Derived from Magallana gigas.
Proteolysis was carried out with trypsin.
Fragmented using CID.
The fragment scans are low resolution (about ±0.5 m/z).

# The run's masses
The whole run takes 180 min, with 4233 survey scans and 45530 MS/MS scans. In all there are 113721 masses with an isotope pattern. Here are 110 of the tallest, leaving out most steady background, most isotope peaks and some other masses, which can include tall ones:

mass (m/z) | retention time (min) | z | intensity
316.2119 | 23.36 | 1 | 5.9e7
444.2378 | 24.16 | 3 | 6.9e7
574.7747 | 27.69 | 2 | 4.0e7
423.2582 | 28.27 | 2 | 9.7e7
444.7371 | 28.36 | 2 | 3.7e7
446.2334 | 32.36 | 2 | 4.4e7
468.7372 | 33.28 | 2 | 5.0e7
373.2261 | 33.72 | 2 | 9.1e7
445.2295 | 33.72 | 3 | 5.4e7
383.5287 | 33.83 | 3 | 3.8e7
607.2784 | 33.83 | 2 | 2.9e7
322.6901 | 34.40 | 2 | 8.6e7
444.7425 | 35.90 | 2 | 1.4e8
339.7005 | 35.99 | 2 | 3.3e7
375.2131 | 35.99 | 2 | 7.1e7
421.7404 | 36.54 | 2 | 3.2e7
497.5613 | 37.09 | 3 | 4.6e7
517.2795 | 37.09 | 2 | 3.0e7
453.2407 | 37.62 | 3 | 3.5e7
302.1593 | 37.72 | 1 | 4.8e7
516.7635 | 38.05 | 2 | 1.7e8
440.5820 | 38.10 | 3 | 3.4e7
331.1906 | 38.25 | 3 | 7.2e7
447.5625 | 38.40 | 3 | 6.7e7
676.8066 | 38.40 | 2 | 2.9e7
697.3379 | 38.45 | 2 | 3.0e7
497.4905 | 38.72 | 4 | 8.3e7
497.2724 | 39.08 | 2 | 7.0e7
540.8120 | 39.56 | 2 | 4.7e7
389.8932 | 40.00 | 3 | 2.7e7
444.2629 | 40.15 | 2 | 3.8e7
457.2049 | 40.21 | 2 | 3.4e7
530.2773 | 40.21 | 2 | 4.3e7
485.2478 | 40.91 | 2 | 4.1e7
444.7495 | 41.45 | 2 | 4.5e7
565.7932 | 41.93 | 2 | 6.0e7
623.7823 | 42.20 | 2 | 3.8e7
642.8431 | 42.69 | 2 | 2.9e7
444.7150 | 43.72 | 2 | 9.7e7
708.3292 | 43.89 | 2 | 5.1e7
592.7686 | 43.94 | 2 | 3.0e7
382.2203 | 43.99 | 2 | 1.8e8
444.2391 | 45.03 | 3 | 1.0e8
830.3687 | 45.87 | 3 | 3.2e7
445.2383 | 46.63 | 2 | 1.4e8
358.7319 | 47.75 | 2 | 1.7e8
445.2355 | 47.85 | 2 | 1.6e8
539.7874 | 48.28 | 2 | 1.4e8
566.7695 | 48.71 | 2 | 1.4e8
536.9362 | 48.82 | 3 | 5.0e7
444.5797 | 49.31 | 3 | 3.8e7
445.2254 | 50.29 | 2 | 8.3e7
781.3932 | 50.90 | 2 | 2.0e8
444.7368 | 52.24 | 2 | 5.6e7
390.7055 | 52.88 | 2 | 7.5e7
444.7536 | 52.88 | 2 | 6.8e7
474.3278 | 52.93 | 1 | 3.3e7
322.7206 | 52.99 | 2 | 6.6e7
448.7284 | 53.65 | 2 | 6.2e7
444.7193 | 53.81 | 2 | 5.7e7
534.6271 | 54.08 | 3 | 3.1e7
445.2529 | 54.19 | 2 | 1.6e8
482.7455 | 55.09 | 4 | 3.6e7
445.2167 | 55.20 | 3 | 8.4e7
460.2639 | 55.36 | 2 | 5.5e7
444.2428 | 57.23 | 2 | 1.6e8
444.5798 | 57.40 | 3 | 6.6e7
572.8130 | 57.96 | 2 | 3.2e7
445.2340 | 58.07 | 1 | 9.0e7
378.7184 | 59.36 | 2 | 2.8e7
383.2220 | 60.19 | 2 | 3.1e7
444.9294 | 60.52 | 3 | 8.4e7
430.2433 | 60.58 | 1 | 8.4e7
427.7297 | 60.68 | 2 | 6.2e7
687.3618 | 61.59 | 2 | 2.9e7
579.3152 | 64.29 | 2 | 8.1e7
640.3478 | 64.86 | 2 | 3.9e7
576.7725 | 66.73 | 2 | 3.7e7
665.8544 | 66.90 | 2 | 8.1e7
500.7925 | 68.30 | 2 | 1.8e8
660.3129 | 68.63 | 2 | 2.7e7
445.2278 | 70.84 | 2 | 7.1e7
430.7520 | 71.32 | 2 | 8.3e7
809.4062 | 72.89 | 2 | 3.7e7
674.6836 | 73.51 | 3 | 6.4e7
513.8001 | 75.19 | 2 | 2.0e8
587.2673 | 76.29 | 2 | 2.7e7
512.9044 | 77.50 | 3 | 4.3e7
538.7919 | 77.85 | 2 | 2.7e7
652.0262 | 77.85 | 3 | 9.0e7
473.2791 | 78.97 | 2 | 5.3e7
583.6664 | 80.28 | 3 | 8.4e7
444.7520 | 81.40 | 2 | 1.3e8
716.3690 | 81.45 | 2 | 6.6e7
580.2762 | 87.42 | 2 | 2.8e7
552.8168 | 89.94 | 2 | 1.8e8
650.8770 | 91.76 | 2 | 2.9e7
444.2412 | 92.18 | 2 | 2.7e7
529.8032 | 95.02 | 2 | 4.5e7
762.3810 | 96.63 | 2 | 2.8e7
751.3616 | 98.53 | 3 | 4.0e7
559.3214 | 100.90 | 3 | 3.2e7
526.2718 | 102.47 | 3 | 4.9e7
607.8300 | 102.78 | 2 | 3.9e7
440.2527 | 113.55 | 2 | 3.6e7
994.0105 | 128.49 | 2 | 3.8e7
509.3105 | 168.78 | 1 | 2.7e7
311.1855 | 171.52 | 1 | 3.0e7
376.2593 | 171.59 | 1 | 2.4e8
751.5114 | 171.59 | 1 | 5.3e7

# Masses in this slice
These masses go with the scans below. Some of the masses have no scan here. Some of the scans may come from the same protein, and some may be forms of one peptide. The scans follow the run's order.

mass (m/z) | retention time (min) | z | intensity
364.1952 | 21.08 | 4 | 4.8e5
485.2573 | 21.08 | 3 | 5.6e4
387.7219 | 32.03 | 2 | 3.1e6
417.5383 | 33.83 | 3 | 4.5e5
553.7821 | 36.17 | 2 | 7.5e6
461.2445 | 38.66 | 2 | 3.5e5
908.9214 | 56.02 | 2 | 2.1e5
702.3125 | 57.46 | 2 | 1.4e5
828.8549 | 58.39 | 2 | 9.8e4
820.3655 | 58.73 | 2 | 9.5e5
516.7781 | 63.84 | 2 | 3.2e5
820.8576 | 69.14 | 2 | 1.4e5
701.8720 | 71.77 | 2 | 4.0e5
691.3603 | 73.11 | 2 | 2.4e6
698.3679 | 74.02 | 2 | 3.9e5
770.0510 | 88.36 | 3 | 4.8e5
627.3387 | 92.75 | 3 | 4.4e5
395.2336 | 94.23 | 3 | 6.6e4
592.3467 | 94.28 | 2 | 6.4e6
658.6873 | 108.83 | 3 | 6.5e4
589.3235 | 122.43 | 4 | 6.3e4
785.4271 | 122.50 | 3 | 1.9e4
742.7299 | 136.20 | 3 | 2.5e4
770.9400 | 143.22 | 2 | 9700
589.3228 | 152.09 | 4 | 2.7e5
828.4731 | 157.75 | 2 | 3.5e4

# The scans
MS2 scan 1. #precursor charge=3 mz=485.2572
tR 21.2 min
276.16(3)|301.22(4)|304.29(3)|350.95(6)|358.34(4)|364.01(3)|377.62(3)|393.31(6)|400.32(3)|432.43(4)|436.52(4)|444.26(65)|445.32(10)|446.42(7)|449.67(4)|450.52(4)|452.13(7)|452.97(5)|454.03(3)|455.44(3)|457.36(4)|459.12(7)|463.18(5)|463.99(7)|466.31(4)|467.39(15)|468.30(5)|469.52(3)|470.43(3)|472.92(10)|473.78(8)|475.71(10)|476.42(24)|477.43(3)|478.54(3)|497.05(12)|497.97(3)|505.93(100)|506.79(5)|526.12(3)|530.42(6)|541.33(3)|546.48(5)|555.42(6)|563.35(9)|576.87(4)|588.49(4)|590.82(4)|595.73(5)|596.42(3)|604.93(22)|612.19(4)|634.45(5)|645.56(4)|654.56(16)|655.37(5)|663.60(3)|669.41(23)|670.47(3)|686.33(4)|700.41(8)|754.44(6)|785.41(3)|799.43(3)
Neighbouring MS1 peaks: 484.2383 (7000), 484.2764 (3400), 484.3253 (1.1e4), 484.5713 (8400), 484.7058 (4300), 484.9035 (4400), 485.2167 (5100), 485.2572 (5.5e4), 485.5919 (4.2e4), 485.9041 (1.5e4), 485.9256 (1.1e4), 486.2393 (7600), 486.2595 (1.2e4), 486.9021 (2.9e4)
Marked peaks: 476.42 [y4]; 563.35 [y5]; 700.41 [y6]; 799.43 [y7]; 505.93 [y9 2+]; 444.26 [b4]; 541.33 [b5]; 754.44 [b7]; 604.93 [b11 2+]; 654.56 [b12 2+]; 497.05 [y9-H2O 2+]; 301.22 [a3]; 445.32 [b4 13C]; 477.43 [y4 13C]
Leading candidate: ATRDPNVHSMVVK
P(correct): 0.99
Source protein: Trifunctional enzyme subunit alpha, mitochondrial (CGI_10023439, K1QSX8, Magallana gigas)

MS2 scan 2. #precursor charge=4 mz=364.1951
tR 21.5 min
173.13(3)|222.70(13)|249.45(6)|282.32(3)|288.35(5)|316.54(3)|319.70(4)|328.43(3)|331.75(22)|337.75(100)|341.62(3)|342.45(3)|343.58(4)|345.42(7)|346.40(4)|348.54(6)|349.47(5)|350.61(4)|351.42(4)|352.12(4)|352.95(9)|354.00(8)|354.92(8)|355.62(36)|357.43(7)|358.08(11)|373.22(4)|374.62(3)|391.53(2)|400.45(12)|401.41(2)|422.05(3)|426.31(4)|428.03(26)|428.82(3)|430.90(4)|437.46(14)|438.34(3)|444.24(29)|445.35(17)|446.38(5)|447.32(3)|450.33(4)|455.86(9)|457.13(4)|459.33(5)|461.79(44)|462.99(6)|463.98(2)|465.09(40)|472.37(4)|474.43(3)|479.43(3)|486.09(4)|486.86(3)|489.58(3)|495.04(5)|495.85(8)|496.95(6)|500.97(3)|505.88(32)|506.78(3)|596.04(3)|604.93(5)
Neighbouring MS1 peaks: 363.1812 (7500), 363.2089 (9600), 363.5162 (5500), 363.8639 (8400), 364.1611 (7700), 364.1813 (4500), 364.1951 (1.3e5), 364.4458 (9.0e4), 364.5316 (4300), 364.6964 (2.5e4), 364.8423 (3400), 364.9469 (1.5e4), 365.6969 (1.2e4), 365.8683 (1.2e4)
Marked peaks: 400.45 [y7 2+]; 505.88 [y9 2+]; 337.75 [y9 3+]; 428.03 [y11 3+]; 461.79 [y12 3+]; 444.24 [b4]; 222.70 [b4 2+]; 437.46 [b8-H2O 2+]
Leading candidate: ATRDPNVHSMVVK
P(correct): 0.99
Source protein: Trifunctional enzyme subunit alpha, mitochondrial (CGI_10023439, K1QSX8, Magallana gigas)

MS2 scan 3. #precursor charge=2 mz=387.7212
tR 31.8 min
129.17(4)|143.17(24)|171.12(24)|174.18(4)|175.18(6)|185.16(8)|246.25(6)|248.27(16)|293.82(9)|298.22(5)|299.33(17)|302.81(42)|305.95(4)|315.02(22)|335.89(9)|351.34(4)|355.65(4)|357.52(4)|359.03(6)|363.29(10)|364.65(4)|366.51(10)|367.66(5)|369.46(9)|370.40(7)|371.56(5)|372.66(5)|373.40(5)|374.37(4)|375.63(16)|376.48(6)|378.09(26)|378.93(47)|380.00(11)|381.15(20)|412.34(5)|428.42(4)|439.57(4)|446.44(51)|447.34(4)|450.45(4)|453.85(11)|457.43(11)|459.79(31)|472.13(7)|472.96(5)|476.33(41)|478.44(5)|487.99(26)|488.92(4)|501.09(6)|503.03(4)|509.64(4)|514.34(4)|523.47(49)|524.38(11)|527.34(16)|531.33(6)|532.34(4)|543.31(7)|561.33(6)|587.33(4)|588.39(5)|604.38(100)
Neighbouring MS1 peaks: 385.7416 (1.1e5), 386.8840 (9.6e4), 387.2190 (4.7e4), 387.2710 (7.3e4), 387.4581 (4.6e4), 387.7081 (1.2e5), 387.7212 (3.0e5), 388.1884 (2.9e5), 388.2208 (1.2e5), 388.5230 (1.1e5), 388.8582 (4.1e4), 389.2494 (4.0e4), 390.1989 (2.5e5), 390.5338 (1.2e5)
Marked peaks: 248.27 [y2]; 363.29 [y3]; 476.33 [y4]; 604.38 [y5]; 302.81 [y5 2+]; 171.12 [b2]; 299.33 [b3]; 412.34 [b4]; 527.34 [b5]; 129.17 [y1-H2O]; 587.33 [y5-NH3]; 143.17 [a2]; 378.93 [prec-H2O 2+]
Leading candidate: GLQLDTK
P(correct): 0.98
Source protein: Trifunctional enzyme subunit alpha, mitochondrial (CGI_10023439, K1QSX8, Magallana gigas)

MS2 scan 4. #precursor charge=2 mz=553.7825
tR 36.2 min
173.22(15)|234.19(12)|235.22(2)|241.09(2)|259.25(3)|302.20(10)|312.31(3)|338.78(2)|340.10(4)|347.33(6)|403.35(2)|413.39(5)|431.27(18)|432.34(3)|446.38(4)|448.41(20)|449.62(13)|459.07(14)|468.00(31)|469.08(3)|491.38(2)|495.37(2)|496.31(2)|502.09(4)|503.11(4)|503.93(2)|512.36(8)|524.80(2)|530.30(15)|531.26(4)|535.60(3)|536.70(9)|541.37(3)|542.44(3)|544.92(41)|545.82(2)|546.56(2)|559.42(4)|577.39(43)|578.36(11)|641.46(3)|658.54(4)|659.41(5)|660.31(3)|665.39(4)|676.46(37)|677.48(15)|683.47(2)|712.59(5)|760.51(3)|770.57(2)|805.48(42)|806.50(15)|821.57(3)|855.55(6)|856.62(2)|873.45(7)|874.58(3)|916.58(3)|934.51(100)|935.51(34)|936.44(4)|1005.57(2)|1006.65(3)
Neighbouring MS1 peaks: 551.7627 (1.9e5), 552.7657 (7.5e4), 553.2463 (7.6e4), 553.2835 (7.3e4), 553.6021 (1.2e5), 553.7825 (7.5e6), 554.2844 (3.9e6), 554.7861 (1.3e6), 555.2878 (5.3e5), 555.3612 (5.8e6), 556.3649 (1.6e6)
Marked peaks: 234.19 [y2]; 347.33 [y3]; 448.41 [y4]; 577.39 [y5]; 676.46 [y6]; 805.48 [y7]; 934.51 [y8]; 468.00 [y8 2+]; 1005.57 [y9]; 173.22 [b2]; 302.20 [b3]; 431.27 [b4]; 530.30 [b5]; 760.51 [b7]; 873.45 [b8]; 559.42 [y5-H2O]; 916.58 [y8-H2O]; 459.07 [y8-H2O 2+]; 512.36 [b5-H2O]; 641.46 [b6-H2O]; 855.55 [b8-H2O]; 544.92 [prec-H2O 2+]; 432.34 [b4 13C]; 531.26 [b5 13C]; 578.36 [y5 13C]; 677.48 [y6 13C]; 806.50 [y7 13C]; 856.62 [b8-H2O 13C]; 874.58 [b8 13C]; 935.51 [y8 13C]
Leading candidate: TAEEVETLSK
P(correct): 0.99
Source protein: Trifunctional enzyme subunit alpha, mitochondrial (CGI_10023439, K1QSX8, Magallana gigas)

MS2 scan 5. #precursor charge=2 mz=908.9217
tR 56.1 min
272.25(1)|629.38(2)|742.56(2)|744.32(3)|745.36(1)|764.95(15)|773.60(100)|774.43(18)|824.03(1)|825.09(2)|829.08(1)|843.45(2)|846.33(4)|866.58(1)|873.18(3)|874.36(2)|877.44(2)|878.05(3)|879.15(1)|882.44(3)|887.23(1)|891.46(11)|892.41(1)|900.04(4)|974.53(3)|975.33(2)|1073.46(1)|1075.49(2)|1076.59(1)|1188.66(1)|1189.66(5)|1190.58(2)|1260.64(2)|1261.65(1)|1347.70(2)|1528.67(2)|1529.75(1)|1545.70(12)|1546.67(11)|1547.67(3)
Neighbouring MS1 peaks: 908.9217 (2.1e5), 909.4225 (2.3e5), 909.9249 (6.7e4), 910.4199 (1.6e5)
Marked peaks: 629.38 [y4]; 744.32 [y5]; 974.53 [y7]; 1189.66 [y9]; 1545.70 [y13]; 773.60 [y13 2+]; 272.25 [b2]; 843.45 [b8]; 1188.66 [b11]; 900.04 [prec-H2O 2+]; 745.36 [y5 13C]; 975.33 [y7 13C]; 1190.58 [y9 13C]; 1546.67 [y13 13C]
Leading candidate: (+57.02)-LTPTSANTTEDYQYR
P(correct): 0.85
Source protein: Trifunctional enzyme subunit alpha, mitochondrial (CGI_10023439, K1QSX8, Magallana gigas)

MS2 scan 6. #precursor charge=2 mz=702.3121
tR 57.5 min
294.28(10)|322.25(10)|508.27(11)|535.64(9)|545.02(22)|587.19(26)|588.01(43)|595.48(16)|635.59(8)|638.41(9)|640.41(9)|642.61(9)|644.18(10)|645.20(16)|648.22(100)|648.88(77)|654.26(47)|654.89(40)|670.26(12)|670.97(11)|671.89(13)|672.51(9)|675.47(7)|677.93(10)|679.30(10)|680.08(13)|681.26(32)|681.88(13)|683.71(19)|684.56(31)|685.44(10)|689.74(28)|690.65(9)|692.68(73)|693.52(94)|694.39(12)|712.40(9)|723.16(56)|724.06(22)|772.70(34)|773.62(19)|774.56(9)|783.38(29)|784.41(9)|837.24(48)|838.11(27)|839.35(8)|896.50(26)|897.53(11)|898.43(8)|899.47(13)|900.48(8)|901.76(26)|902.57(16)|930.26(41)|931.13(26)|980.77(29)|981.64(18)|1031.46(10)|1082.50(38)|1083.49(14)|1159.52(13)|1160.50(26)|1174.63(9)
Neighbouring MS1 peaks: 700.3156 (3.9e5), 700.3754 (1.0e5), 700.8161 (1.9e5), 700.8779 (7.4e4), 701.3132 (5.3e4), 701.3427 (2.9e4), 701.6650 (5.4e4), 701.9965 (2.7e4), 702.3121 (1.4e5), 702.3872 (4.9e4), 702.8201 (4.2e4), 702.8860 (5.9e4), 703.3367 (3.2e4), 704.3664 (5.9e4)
Marked peaks: 712.40 [y6]; 783.38 [y7]; 896.50 [y8]; 1082.50 [y10]; 322.25 [b2]; 508.27 [b4]; 675.47 [b6-NH3]; 294.28 [a2]; 693.52 [prec-H2O 2+]; 784.41 [y7 13C]; 897.53 [y8 13C]; 1083.49 [y10 13C]
Leading candidate: C(+71.04)FGELAM(+15.99)TTESK
P(correct): 0.40
Source protein: Trifunctional enzyme subunit alpha, mitochondrial (CGI_10023439, K1QSX8, Magallana gigas), if the peptide is right

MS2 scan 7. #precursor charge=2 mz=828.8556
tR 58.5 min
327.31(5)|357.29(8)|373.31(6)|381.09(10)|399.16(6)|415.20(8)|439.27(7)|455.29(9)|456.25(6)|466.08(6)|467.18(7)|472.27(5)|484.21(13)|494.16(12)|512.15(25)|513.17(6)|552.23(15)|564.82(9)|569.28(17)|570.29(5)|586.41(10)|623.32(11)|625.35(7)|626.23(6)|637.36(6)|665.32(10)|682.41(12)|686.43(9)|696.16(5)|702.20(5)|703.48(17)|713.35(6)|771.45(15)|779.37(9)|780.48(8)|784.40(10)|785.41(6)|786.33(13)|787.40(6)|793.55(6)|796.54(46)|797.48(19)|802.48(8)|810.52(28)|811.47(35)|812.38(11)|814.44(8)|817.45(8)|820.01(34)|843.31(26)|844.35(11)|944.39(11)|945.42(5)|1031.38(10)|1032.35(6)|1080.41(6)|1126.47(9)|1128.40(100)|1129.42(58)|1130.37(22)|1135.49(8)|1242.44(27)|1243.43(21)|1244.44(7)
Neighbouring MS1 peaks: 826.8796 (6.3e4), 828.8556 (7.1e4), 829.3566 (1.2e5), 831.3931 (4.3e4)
Marked peaks: 494.16 [y4]; 623.32 [y5]; 786.33 [y6]; 843.31 [y7]; 944.39 [y8]; 1031.38 [y9]; 1128.40 [y10]; 564.82 [y10 2+]; 1242.44 [y11]; 686.43 [y12 2+]; 771.45 [y14 2+]; 415.20 [b4]; 626.23 [b6]; 713.35 [b7]; 814.44 [b8]; 512.15 [b5-NH3]; 696.16 [b7-NH3]; 1135.49 [a11]; 820.01 [prec-H2O 2+]; 513.17 [b5-NH3 13C]; 787.40 [y6 13C]; 844.35 [y7 13C]; 945.42 [y8 13C]; 1032.35 [y9 13C]; 1129.42 [y10 13C]; 1243.43 [y11 13C]
Leading candidate: N(+0.98)GIENPSTGYEM(+15.99)EAK
P(correct): 0.95
Source protein: Trifunctional enzyme subunit alpha, mitochondrial (CGI_10023439, K1QSX8, Magallana gigas)

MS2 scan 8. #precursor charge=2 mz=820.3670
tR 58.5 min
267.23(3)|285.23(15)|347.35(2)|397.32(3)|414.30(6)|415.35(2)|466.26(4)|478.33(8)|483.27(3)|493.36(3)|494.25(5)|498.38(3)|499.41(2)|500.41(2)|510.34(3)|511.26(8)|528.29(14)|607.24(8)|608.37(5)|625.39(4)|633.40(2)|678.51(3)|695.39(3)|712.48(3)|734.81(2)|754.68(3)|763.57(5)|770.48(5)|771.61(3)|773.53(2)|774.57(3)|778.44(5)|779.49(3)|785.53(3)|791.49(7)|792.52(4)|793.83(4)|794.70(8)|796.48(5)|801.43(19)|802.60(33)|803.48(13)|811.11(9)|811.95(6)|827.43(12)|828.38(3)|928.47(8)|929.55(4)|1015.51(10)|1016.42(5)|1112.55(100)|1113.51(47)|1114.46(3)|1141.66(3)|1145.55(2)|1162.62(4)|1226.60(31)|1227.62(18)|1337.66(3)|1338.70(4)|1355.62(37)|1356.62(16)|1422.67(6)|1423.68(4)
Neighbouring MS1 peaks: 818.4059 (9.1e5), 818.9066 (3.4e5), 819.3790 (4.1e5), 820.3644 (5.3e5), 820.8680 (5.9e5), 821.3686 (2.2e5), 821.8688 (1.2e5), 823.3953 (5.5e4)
Marked peaks: 347.35 [y3]; 478.33 [y4]; 770.48 [y6]; 827.43 [y7]; 928.47 [y8]; 1015.51 [y9]; 1112.55 [y10]; 1226.60 [y11]; 1355.62 [y12]; 678.51 [y12 2+]; 763.57 [y14 2+]; 285.23 [b3]; 414.30 [b4]; 528.29 [b5]; 625.39 [b6]; 712.48 [b7]; 1162.62 [b11]; 1422.67 [b13]; 1337.66 [y12-H2O]; 1338.70 [y12-NH3]; 267.23 [b3-H2O]; 397.32 [b4-NH3]; 510.34 [b5-H2O]; 511.26 [b5-NH3]; 695.39 [b7-NH3]; 796.48 [b8-NH3]; 1145.55 [b11-NH3]; 785.53 [a8]; 811.11 [prec-H2O 2+]; 415.35 [b4 13C]; 828.38 [y7 13C]; 929.55 [y8 13C]; 1113.51 [y10 13C]; 1227.62 [y11 13C]; 1356.62 [y12 13C]; 1423.68 [b13 13C]
Leading candidate: NGIENPSTGYEMEAK
P(correct): 0.99
Source protein: Trifunctional enzyme subunit alpha, mitochondrial (CGI_10023439, K1QSX8, Magallana gigas)

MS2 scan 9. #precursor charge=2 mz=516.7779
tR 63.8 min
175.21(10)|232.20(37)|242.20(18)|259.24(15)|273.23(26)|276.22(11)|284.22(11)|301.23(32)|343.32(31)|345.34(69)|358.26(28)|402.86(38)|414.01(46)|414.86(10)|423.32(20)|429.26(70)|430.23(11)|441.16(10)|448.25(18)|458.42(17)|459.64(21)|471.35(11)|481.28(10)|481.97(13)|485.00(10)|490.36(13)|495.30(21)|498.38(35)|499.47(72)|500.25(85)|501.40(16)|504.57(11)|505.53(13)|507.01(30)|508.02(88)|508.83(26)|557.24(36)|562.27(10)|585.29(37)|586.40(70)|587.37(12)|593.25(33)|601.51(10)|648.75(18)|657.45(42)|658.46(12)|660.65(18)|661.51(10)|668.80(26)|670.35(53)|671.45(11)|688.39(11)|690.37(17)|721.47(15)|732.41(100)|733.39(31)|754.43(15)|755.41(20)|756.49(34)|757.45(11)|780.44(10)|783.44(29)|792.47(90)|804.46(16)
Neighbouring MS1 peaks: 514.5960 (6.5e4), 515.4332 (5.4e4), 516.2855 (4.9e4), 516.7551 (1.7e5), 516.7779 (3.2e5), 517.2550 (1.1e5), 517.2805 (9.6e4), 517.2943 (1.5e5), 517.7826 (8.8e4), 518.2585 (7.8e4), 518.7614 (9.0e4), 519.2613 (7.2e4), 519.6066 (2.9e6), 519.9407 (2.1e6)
Marked peaks: 175.21 [y1]; 232.20 [y2]; 345.34 [y3]; 458.42 [y4]; 586.40 [y6]; 657.45 [y7]; 756.49 [y8]; 688.39 [b7]; 358.26 [b3-H2O]; 429.26 [b4-H2O]; 500.25 [b5-H2O]; 557.24 [b6-H2O]; 670.35 [b7-H2O]; 783.44 [b8-H2O]; 508.02 [prec-H2O 2+]; 430.23 [b4-H2O 13C]; 501.40 [b5-H2O 13C]; 587.37 [y6 13C]; 658.46 [y7 13C]; 671.45 [b7-H2O 13C]; 757.45 [y8 13C]
Leading candidate: EM(+15.99)VAAGLLGR
P(correct): 0.99
Source protein: Trifunctional enzyme subunit alpha, mitochondrial (CGI_10023439, K1QSX8, Magallana gigas)

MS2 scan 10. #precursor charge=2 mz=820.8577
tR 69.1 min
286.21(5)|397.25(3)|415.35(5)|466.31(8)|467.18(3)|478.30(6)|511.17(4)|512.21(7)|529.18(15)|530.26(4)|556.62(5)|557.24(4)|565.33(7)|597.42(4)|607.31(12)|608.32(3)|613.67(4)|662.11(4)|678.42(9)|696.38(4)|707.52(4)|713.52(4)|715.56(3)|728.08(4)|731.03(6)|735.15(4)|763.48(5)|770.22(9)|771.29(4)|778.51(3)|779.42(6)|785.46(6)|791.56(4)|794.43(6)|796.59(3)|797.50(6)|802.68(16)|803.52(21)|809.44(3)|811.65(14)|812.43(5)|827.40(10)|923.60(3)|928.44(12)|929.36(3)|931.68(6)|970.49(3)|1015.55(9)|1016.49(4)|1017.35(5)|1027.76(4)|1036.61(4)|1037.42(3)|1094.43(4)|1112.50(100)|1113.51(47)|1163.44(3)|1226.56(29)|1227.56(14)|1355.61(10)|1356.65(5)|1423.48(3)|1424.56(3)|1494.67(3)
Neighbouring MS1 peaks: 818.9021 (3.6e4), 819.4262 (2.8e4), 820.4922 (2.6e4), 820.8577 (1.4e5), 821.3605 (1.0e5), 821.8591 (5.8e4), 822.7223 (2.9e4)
Against scan 8, this peptide measures about 0.98 Da heavier. Shared peaks include that scan's y7, y8, y9, y10, y11, y12, y12 2+ and y14 2+.
Marked peaks: 478.30 [y4]; 607.31 [y5]; 770.22 [y6]; 827.40 [y7]; 928.44 [y8]; 1015.55 [y9]; 1112.50 [y10]; 1226.56 [y11]; 1355.61 [y12]; 678.42 [y12 2+]; 763.48 [y14 2+]; 286.21 [b3]; 415.35 [b4]; 529.18 [b5]; 1163.44 [b11]; 1423.48 [b13]; 1494.67 [b14]; 809.44 [y7-H2O]; 1094.43 [y10-H2O]; 397.25 [b4-H2O]; 511.17 [b5-H2O]; 512.21 [b5-NH3]; 696.38 [b7-NH3]; 797.50 [b8-NH3]; 1017.35 [b10-NH3]; 811.65 [prec-H2O 2+]; 530.26 [b5 13C]; 771.29 [y6 13C]; 929.36 [y8 13C]; 1113.51 [y10 13C]; 1227.56 [y11 13C]; 1356.65 [y12 13C]; 1424.56 [b13 13C]
Leading candidate: N(+0.98)GIENPSTGYEMEAK
P(correct): 0.95
Source protein: Trifunctional enzyme subunit alpha, mitochondrial (CGI_10023439, K1QSX8, Magallana gigas)

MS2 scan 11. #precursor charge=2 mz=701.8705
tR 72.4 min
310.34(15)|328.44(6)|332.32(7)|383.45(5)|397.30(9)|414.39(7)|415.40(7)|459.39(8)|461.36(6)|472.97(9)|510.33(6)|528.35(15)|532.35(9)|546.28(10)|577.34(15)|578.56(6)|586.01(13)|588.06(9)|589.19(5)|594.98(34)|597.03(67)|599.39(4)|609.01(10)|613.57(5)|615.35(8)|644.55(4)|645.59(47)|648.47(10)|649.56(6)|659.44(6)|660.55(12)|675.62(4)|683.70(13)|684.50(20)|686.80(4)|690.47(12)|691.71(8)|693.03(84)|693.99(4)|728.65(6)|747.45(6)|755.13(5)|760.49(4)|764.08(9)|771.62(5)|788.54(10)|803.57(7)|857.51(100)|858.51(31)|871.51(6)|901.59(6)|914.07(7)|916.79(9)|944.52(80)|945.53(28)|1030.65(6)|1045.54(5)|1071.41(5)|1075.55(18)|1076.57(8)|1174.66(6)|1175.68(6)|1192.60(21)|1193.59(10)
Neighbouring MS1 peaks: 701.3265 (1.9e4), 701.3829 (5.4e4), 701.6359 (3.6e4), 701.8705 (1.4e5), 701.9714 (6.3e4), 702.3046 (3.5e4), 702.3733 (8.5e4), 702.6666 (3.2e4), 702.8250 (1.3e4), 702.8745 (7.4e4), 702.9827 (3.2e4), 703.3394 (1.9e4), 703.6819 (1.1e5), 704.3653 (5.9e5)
Marked peaks: 659.44 [y6]; 760.49 [y7]; 857.51 [y8]; 944.52 [y9]; 472.97 [y9 2+]; 1075.55 [y10]; 594.98 [y11 2+]; 645.59 [y12 2+]; 459.39 [b4]; 546.28 [b5]; 586.01 [y11-H2O 2+]; 310.34 [b3-H2O]; 528.35 [b5-H2O]; 615.35 [a6]; 901.59 [a9]; 693.03 [prec-H2O 2+]; 858.51 [y8 13C]; 945.53 [y9 13C]; 1076.57 [y10 13C]
Leading candidate: LTLMSPTGQEVAR
P(correct): 0.99
Source protein: Synaptotagmin-14 (CGI_10006288, K1QRG1, Magallana gigas)

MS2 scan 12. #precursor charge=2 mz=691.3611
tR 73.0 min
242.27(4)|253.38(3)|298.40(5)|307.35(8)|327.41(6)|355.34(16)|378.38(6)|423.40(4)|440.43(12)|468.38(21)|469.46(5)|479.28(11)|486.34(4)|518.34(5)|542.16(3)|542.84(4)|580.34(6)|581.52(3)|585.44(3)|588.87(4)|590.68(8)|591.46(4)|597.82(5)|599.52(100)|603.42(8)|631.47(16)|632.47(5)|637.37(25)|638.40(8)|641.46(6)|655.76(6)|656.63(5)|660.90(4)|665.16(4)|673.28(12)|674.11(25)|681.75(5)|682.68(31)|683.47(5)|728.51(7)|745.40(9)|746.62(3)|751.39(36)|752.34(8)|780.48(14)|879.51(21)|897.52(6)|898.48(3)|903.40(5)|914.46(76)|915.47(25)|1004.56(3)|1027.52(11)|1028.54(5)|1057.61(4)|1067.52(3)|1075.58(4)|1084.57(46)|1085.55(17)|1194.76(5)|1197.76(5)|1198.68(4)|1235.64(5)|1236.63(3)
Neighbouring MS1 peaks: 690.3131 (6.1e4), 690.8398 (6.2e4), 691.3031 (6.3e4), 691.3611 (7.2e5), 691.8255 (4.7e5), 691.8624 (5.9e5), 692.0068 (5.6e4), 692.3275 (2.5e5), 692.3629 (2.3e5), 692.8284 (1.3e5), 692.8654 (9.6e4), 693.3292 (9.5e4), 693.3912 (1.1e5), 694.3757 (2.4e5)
Marked peaks: 307.35 [y2]; 378.38 [y3]; 479.28 [y4]; 580.34 [y5]; 637.37 [y6]; 751.39 [y7]; 914.46 [y8]; 1027.52 [y9]; 1084.57 [y10]; 542.84 [y10 2+]; 1197.76 [y11]; 599.52 [y11 2+]; 298.40 [b3]; 355.34 [b4]; 468.38 [b5]; 631.47 [b6]; 745.40 [b7]; 903.40 [b9]; 1004.56 [b10]; 1075.58 [b11]; 1235.64 [b12]; 897.52 [y8-NH3]; 1067.52 [y10-NH3]; 728.51 [b7-NH3]; 1057.61 [b11-H2O]; 440.43 [a5]; 603.42 [a6]; 682.68 [prec-H2O 2+]; 469.46 [b5 13C]; 632.47 [b6 13C]; 638.40 [y6 13C]; 752.34 [y7 13C]; 898.48 [y8-NH3 13C]; 915.47 [y8 13C]; 1028.54 [y9 13C]; 1085.55 [y10 13C]; 1198.68 [y11 13C]; 1236.63 [b12 13C]
Leading candidate: ALIGLYNGTTAC(+57.02)K
P(correct): 0.99
Source protein: Trifunctional enzyme subunit alpha, mitochondrial (CGI_10023439, K1QSX8, Magallana gigas)

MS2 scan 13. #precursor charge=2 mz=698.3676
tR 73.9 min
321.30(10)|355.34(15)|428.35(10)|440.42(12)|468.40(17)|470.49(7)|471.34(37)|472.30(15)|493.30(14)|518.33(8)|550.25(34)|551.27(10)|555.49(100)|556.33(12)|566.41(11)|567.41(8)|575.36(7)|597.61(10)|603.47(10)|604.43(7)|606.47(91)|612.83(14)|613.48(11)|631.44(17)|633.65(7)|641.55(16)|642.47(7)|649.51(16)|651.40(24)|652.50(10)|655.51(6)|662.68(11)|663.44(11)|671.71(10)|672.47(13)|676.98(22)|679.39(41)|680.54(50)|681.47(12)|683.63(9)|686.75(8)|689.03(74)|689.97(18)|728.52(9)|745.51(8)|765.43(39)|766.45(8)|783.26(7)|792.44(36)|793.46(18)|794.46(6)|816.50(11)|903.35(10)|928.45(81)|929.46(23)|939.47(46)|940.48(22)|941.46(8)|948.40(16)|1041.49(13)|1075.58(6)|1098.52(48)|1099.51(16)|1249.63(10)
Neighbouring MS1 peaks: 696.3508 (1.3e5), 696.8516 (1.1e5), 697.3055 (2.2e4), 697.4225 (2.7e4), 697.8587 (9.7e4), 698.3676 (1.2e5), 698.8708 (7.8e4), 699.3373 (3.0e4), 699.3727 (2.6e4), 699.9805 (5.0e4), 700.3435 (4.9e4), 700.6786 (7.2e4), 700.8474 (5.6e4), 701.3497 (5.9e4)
Relative to scan 12, the neutral mass is about 14.01 Da heavier. Recurring here: scan 12's b4, b5, b6, b7 and b11. Shifted by that mass: that scan's b12 to 1249.63, y2 to 321.30, y4 to 493.30, y6 to 651.40, y7 to 765.43.
Marked peaks: 321.30 [y2]; 493.30 [y4]; 651.40 [y6]; 765.43 [y7]; 928.45 [y8]; 1041.49 [y9]; 1098.52 [y10]; 550.25 [y10 2+]; 606.47 [y11 2+]; 355.34 [b4]; 468.40 [b5]; 631.44 [b6]; 745.51 [b7]; 1075.58 [b11]; 1249.63 [b12]; 613.48 [b6-H2O]; 728.52 [b7-NH3]; 440.42 [a5]; 603.47 [a6]; 689.03 [prec-H2O 2+]; 652.50 [y6 13C]; 766.45 [y7 13C]; 929.46 [y8 13C]; 1099.51 [y10 13C]
Leading candidate: ALIGLYNGTTAC(+71.04)K
P(correct): 0.70
Source protein: Trifunctional enzyme subunit alpha, mitochondrial (CGI_10023439, K1QSX8, Magallana gigas), if the peptide is right

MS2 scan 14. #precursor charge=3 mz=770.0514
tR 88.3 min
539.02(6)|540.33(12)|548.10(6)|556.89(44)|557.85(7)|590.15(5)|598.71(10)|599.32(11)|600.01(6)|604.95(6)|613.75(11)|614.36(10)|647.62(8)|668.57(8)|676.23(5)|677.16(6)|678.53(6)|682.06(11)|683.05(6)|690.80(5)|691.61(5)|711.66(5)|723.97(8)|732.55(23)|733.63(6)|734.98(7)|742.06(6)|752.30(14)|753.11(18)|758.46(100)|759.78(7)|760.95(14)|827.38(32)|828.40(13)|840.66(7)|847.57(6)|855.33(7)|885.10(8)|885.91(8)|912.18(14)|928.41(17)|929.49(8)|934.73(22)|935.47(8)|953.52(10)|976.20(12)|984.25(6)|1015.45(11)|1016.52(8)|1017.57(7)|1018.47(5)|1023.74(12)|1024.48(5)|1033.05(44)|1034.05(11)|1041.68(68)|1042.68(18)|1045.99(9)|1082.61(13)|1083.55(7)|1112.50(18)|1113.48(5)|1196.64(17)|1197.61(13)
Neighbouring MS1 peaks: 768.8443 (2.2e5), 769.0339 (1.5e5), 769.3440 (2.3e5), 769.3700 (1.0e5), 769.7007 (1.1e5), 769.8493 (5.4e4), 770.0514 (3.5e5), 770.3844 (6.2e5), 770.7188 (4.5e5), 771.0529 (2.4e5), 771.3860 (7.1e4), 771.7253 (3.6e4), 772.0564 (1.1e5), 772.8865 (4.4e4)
Against scan 10, the neutral mass is about 667.43 Da heavier. Recurring here: that scan's y7, y8, y9, y10 and y12 2+. Shifted by that mass: that scan's b3 to 953.52 (b9 here), b4 to 1082.61 (b10 here), b5 to 1196.64 (b11 here).
Marked peaks: 827.38 [y7]; 928.41 [y8]; 1015.45 [y9]; 1112.50 [y10]; 556.89 [y10 2+]; 613.75 [y11 2+]; 678.53 [y12 2+]; 734.98 [y13 2+]; 885.10 [y16 2+]; 934.73 [y17 2+]; 1041.68 [y19 2+]; 540.33 [b5]; 668.57 [b6]; 953.52 [b9]; 1082.61 [b10]; 1196.64 [b11]; 599.32 [b11 2+]; 690.80 [b13 2+]; 1045.99 [b19 2+]; 752.30 [y6-H2O]; 935.47 [b9-H2O]; 682.06 [b13-H2O 2+]; 760.95 [b15-H2O 2+]; 732.55 [b14-H2O 2+ or y20 3+]; 828.40 [y7 13C]; 929.49 [y8 13C]; 1016.52 [y9 13C]; 1083.55 [b10 13C]; 1113.48 [y10 13C]; 1197.61 [b11 13C]
Leading candidate: IIDVVKN(+0.98)GIENPSTGYEMEAK
P(correct): 0.95
Source protein: Trifunctional enzyme subunit alpha, mitochondrial (CGI_10023439, K1QSX8, Magallana gigas)

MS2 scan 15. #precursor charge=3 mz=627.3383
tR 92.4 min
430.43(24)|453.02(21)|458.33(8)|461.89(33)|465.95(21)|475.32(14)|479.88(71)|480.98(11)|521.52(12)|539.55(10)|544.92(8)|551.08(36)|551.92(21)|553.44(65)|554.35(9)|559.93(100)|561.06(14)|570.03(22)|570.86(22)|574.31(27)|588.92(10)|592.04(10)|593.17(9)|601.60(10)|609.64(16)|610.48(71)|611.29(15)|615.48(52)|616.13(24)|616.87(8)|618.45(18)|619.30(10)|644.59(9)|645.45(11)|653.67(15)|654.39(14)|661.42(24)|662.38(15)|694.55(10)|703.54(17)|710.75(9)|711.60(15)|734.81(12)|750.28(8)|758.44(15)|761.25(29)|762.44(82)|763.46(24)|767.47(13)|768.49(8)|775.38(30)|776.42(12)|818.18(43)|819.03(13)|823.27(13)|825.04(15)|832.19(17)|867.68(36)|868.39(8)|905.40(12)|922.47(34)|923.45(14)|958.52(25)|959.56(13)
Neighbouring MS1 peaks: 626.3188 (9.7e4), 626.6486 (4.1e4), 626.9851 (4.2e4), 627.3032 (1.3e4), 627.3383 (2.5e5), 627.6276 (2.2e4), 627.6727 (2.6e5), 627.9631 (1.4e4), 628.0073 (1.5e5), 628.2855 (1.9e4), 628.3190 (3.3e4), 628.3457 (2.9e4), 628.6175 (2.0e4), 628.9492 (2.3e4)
Marked peaks: 475.32 [y4]; 574.31 [y5]; 661.42 [y6]; 559.93 [y10 2+]; 762.44 [b6]; 610.48 [b10 2+]; 703.54 [b12 2+]; 867.68 [b15 2+]; 763.46 [b6 13C]
Leading candidate: EDKIFQ(+0.98)IESKSVNLTK
P(correct): 0.45
Source protein: Delta-like protein (A0A8W8LX43, Magallana gigas), if the peptide is right

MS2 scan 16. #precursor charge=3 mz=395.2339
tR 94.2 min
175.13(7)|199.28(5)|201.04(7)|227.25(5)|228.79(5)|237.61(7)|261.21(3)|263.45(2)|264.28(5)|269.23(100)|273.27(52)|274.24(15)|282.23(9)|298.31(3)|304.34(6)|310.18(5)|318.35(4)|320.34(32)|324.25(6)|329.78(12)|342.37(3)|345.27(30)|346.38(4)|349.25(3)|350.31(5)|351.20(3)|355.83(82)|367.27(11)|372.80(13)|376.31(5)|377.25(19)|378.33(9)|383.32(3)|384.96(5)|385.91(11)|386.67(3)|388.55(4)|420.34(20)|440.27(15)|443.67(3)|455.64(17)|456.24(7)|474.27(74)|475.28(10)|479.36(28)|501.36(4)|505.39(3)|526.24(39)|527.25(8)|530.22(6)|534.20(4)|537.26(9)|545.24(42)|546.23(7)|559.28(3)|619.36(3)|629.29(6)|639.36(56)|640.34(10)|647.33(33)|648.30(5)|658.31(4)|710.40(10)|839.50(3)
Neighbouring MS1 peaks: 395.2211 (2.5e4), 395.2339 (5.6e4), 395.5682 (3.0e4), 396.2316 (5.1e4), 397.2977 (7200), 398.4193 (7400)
Marked peaks: 175.13 [y1]; 345.27 [y3]; 474.27 [y4]; 545.24 [y5]; 273.27 [y5 2+]; 658.31 [y6]; 329.78 [y6 2+]; 479.36 [y9 2+]; 227.25 [b2]; 298.31 [b3]; 526.24 [b5]; 639.36 [b6]; 320.34 [b6 2+]; 710.40 [b7]; 355.83 [b7 2+]; 839.50 [b8]; 420.34 [b8 2+]; 455.64 [b9 2+]; 505.39 [b10 2+]; 377.25 [b4-H2O]; 367.27 [a4]; 475.28 [y4 13C]; 527.25 [b5 13C]; 546.23 [y5 13C]; 640.34 [b6 13C]
Leading candidate: ILAPMLAEAVR
P(correct): 0.99
Source protein: Trifunctional enzyme subunit alpha, mitochondrial (CGI_10023439, K1QSX8, Magallana gigas)

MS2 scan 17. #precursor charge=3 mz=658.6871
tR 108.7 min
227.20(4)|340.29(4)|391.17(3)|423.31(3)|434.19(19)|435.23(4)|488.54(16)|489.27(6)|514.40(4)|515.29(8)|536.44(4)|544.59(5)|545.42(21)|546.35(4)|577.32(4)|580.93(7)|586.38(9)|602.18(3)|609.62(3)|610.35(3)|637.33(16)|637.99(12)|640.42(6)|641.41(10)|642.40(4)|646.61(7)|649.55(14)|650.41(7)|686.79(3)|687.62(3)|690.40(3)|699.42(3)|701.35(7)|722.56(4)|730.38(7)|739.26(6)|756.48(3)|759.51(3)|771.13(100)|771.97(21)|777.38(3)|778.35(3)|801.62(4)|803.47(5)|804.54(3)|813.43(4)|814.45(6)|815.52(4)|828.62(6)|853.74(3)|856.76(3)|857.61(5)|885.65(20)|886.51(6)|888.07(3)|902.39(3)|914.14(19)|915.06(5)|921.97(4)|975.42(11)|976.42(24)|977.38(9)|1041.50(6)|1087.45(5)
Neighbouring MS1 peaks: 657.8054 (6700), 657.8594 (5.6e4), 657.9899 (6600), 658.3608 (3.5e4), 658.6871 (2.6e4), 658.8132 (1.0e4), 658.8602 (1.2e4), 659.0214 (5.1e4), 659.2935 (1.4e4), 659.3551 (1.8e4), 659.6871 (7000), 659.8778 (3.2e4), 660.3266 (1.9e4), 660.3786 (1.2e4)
Marked peaks: 515.29 [y5]; 586.38 [y6]; 756.48 [y8]; 580.93 [y11 2+]; 637.33 [y12 2+]; 722.56 [y14 2+]; 771.13 [y15 2+]; 828.62 [y16 2+]; 885.65 [y18 2+]; 914.14 [y19 2+]; 434.19 [b5]; 602.18 [b7]; 701.35 [b8]; 814.45 [b9]; 536.44 [b11 2+]; 730.38 [b15 2+]; 640.42 [y7-NH3]; 435.23 [b5 13C]
Leading candidate: FGGGDPAVLKEM(+15.99)VAAGLLGR
P(correct): 0.99
Source protein: Trifunctional enzyme subunit alpha, mitochondrial (CGI_10023439, K1QSX8, Magallana gigas)

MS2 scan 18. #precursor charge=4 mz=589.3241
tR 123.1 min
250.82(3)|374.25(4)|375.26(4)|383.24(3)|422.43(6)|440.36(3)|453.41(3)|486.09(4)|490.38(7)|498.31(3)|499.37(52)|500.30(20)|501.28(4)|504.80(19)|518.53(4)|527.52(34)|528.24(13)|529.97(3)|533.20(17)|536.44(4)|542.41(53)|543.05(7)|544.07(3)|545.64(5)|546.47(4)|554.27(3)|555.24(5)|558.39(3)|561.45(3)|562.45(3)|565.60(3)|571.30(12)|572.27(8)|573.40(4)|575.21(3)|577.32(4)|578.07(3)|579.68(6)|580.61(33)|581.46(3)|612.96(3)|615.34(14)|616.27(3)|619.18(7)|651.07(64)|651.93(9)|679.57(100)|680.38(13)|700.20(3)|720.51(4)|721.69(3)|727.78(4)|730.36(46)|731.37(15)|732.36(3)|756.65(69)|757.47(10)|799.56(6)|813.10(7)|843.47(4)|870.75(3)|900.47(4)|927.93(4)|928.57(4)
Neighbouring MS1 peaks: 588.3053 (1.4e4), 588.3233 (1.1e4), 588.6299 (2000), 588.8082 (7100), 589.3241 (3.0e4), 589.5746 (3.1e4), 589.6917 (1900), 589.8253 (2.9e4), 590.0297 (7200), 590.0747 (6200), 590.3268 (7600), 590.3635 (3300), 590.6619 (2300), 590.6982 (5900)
Marked peaks: 615.34 [y5]; 730.36 [y6]; 843.47 [y7]; 900.47 [y8]; 499.37 [y9 2+]; 528.24 [y10 2+]; 651.07 [b12 2+]; 679.57 [b13 2+]; 756.65 [b15 2+]; 504.80 [b15 3+]; 542.41 [b16 3+]; 616.27 [y5 13C]; 731.37 [y6 13C]
Leading candidate: KLGLVDHLVDPLGPGIDDPEVR
P(correct): 0.90
Source protein: Trifunctional enzyme subunit alpha, mitochondrial (CGI_10023439, K1QSX8, Magallana gigas)

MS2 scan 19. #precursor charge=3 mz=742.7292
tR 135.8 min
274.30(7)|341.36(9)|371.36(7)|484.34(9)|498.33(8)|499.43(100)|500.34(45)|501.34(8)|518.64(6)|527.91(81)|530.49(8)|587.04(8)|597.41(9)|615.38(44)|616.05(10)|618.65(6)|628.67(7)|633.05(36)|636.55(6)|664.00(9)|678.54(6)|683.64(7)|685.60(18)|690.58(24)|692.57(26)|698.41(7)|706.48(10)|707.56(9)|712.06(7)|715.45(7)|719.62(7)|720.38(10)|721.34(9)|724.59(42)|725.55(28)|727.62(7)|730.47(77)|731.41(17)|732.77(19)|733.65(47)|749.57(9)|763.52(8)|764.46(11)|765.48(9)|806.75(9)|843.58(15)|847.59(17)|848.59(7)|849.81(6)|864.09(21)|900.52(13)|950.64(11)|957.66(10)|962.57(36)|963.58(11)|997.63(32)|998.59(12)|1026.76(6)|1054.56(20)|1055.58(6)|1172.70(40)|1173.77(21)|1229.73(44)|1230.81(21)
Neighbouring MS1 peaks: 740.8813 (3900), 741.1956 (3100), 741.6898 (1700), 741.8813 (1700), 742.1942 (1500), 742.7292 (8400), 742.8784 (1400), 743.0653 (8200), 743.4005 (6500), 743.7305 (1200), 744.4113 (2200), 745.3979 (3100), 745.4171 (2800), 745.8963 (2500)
Relative to scan 18, the neutral mass is about 128.10 Da lighter. The peaks in common include scan 18's y5, y6, y7, y8, y9 2+ and y10 2+. Moved by the same mass, divided by the ion's charge: that scan's b12 2+ to 587.04 (b11 2+ here), b15 2+ to 692.57 (b14 2+ here).
Marked peaks: 274.30 [y2]; 500.34 [y4]; 615.38 [y5]; 730.47 [y6]; 843.58 [y7]; 900.52 [y8]; 997.63 [y9]; 499.43 [y9 2+]; 1054.56 [y10]; 527.91 [y10 2+]; 633.05 [y12 2+]; 690.58 [y13 2+]; 498.33 [b5]; 847.59 [b8]; 962.57 [b9]; 530.49 [b10 2+]; 1172.70 [b11]; 587.04 [b11 2+]; 1229.73 [b12]; 664.00 [b13 2+]; 692.57 [b14 2+]; 806.75 [b16 2+]; 864.09 [b17 2+]; 1026.76 [b20 2+]; 597.41 [y5-H2O]; 683.64 [b14-H2O 2+]; 501.34 [y4 13C]; 731.41 [y6 13C]; 848.59 [b8 13C]; 963.58 [b9 13C]; 998.59 [y9 13C]; 1055.58 [y10 13C]; 1173.77 [b11 13C]; 1230.81 [b12 13C]
Leading candidate: LGLVDHLVDPLGPGIDDPEVR
P(correct): 0.99
Source protein: Trifunctional enzyme subunit alpha, mitochondrial (CGI_10023439, K1QSX8, Magallana gigas)

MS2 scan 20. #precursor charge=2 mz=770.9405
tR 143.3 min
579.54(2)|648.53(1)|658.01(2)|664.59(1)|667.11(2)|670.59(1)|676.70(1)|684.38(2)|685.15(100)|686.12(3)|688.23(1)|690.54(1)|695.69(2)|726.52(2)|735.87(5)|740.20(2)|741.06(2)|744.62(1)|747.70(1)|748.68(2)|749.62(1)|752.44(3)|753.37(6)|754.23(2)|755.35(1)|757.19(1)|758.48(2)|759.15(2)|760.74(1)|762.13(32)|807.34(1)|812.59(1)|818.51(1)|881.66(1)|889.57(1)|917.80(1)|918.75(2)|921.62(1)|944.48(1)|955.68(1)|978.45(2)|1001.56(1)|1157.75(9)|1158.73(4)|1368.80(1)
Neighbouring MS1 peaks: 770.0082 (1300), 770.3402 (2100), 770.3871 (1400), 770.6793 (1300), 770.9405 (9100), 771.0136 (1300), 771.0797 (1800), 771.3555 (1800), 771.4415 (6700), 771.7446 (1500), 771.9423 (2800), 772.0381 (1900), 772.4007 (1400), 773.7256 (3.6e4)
Marked peaks: 1157.75 [y10]; 579.54 [y10 2+]; 685.15 [y12 2+]; 735.87 [y13 2+]; 762.13 [prec-H2O 2+]; 1158.73 [y10 13C]
Leading candidate: ATPNPLEQFVLLAK
P(correct): 0.90
Source protein: PCI domain-containing protein (A0A8W8JZD0, Magallana gigas)

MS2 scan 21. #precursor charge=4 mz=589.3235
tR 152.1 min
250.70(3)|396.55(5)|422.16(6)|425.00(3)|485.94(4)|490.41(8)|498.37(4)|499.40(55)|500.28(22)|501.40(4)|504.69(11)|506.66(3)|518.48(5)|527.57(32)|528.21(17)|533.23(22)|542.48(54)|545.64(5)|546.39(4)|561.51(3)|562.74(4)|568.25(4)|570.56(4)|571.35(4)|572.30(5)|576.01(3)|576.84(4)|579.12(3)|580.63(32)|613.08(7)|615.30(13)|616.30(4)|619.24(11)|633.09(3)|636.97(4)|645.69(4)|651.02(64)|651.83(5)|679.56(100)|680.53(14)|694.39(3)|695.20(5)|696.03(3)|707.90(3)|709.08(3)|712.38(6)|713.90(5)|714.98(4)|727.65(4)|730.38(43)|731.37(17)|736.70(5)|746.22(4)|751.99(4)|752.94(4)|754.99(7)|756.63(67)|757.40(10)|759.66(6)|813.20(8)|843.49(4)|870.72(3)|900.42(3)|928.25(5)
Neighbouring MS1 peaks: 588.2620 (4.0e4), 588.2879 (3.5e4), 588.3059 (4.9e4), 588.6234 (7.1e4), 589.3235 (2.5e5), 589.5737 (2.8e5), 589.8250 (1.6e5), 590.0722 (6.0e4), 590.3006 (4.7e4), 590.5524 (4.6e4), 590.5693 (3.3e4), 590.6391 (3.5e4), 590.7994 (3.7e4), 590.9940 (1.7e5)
Same precursor as scan 18, but 29 min later. Recurring here: that scan's b15 3+, b16 3+, y5, y6, y7, y8, y9 2+ and y10 2+.
Marked peaks: 615.30 [y5]; 730.38 [y6]; 843.49 [y7]; 900.42 [y8]; 499.40 [y9 2+]; 528.21 [y10 2+]; 651.02 [b12 2+]; 679.56 [b13 2+]; 756.63 [b15 2+]; 504.69 [b15 3+]; 542.48 [b16 3+]; 580.63 [b17 3+]; 619.24 [b18 3+]; 616.30 [y5 13C]; 731.37 [y6 13C]
Leading candidate: KLGLVDHLVDPLGPGIDDPEVR
P(correct): 0.99
Source protein: Trifunctional enzyme subunit alpha, mitochondrial (CGI_10023439, K1QSX8, Magallana gigas)

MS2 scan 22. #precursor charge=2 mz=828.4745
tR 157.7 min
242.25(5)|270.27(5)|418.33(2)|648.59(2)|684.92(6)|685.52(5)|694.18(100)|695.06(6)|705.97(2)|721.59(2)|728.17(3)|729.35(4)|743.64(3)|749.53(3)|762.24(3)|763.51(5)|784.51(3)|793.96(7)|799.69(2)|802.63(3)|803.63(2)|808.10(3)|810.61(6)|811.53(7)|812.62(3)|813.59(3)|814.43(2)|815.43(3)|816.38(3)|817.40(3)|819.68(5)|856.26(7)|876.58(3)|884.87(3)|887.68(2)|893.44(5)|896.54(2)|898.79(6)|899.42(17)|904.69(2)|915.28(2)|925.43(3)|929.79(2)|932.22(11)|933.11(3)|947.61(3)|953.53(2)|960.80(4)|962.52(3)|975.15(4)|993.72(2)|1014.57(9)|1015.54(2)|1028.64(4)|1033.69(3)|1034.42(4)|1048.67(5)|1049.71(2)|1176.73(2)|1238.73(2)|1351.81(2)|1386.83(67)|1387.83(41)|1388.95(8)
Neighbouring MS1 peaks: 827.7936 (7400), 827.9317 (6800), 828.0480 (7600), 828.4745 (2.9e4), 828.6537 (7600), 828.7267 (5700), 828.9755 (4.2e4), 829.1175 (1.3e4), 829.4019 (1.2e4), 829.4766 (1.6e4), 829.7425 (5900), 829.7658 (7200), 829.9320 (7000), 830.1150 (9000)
Marked peaks: 418.33 [y4]; 648.59 [y6]; 947.61 [y9]; 1048.67 [y10]; 1176.73 [y11]; 1386.83 [y13]; 694.18 [y13 2+]; 743.64 [y14 2+]; 270.27 [b2]; 1238.73 [b11]; 1351.81 [b12]; 242.25 [a2]; 819.68 [prec-H2O 2+]; 1049.71 [y10 13C]; 1387.83 [y13 13C]
Leading candidate: (+57.02)-LVPLQTALDMVLTGK
P(correct): 0.85
Source protein: Trifunctional enzyme subunit alpha, mitochondrial (CGI_10023439, K1QSX8, Magallana gigas)

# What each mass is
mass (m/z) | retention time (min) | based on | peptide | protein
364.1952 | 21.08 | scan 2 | ATRDPNVHSMVVK | Trifunctional enzyme subunit alpha, mitochondrial (K1QSX8)
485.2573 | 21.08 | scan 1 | ATRDPNVHSMVVK | Trifunctional enzyme subunit alpha, mitochondrial (K1QSX8)
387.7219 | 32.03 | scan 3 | GLQLDTK | Trifunctional enzyme subunit alpha, mitochondrial (K1QSX8)
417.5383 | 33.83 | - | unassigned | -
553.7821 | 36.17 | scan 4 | TAEEVETLSK | Trifunctional enzyme subunit alpha, mitochondrial (K1QSX8)
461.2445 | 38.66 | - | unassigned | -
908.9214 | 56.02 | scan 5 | (+57.02)-LTPTSANTTEDYQYR | Trifunctional enzyme subunit alpha, mitochondrial (K1QSX8)
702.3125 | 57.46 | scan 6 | C(+71.04)FGELAM(+15.99)TTESK (only a guess) | Trifunctional enzyme subunit alpha, mitochondrial (K1QSX8), if the peptide is right
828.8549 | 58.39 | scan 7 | N(+0.98)GIENPSTGYEM(+15.99)EAK | Trifunctional enzyme subunit alpha, mitochondrial (K1QSX8)
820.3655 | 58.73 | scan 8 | NGIENPSTGYEMEAK | Trifunctional enzyme subunit alpha, mitochondrial (K1QSX8)
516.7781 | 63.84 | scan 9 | EM(+15.99)VAAGLLGR | Trifunctional enzyme subunit alpha, mitochondrial (K1QSX8)
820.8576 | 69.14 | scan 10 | N(+0.98)GIENPSTGYEMEAK | Trifunctional enzyme subunit alpha, mitochondrial (K1QSX8)
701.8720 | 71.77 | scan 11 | LTLMSPTGQEVAR | Synaptotagmin-14 (K1QRG1)
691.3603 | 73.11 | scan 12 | ALIGLYNGTTAC(+57.02)K | Trifunctional enzyme subunit alpha, mitochondrial (K1QSX8)
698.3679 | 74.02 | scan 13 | ALIGLYNGTTAC(+71.04)K (uncertain) | Trifunctional enzyme subunit alpha, mitochondrial (K1QSX8), if the peptide is right
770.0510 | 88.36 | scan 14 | IIDVVKN(+0.98)GIENPSTGYEMEAK | Trifunctional enzyme subunit alpha, mitochondrial (K1QSX8)
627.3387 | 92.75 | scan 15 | EDKIFQ(+0.98)IESKSVNLTK (only a guess) | Delta-like protein (A0A8W8LX43), if the peptide is right
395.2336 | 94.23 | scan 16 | ILAPMLAEAVR | Trifunctional enzyme subunit alpha, mitochondrial (K1QSX8)
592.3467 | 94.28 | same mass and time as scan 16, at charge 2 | ILAPMLAEAVR | Trifunctional enzyme subunit alpha, mitochondrial (K1QSX8)
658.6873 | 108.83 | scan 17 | FGGGDPAVLKEM(+15.99)VAAGLLGR | Trifunctional enzyme subunit alpha, mitochondrial (K1QSX8)
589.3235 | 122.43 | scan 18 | KLGLVDHLVDPLGPGIDDPEVR | Trifunctional enzyme subunit alpha, mitochondrial (K1QSX8)
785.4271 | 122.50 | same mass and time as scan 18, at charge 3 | KLGLVDHLVDPLGPGIDDPEVR | Trifunctional enzyme subunit alpha, mitochondrial (K1QSX8)
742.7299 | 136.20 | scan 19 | LGLVDHLVDPLGPGIDDPEVR | Trifunctional enzyme subunit alpha, mitochondrial (K1QSX8)
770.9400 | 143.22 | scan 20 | ATPNPLEQFVLLAK | PCI domain-containing protein (A0A8W8JZD0)
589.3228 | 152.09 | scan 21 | KLGLVDHLVDPLGPGIDDPEVR | Trifunctional enzyme subunit alpha, mitochondrial (K1QSX8)
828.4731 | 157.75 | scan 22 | (+57.02)-LVPLQTALDMVLTGK | Trifunctional enzyme subunit alpha, mitochondrial (K1QSX8)

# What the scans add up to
- Scans 1, 2, 3, 4, 5, 7, 8, 9, 10, 12, 14, 16, 17, 18, 19, 21 and 22: 13 peptides of Trifunctional enzyme subunit alpha, mitochondrial (CGI_10023439, K1QSX8, Magallana gigas). These scans cover residues 1455-1467, 1488-1497, 1567-1581, 1590-1611, 1681-1701, 1714-1726, 1783-1789, 1926-1936, 1987-2006 and 2040-2054 of its 2143 residues. Scans 6 and 13 may belong here too.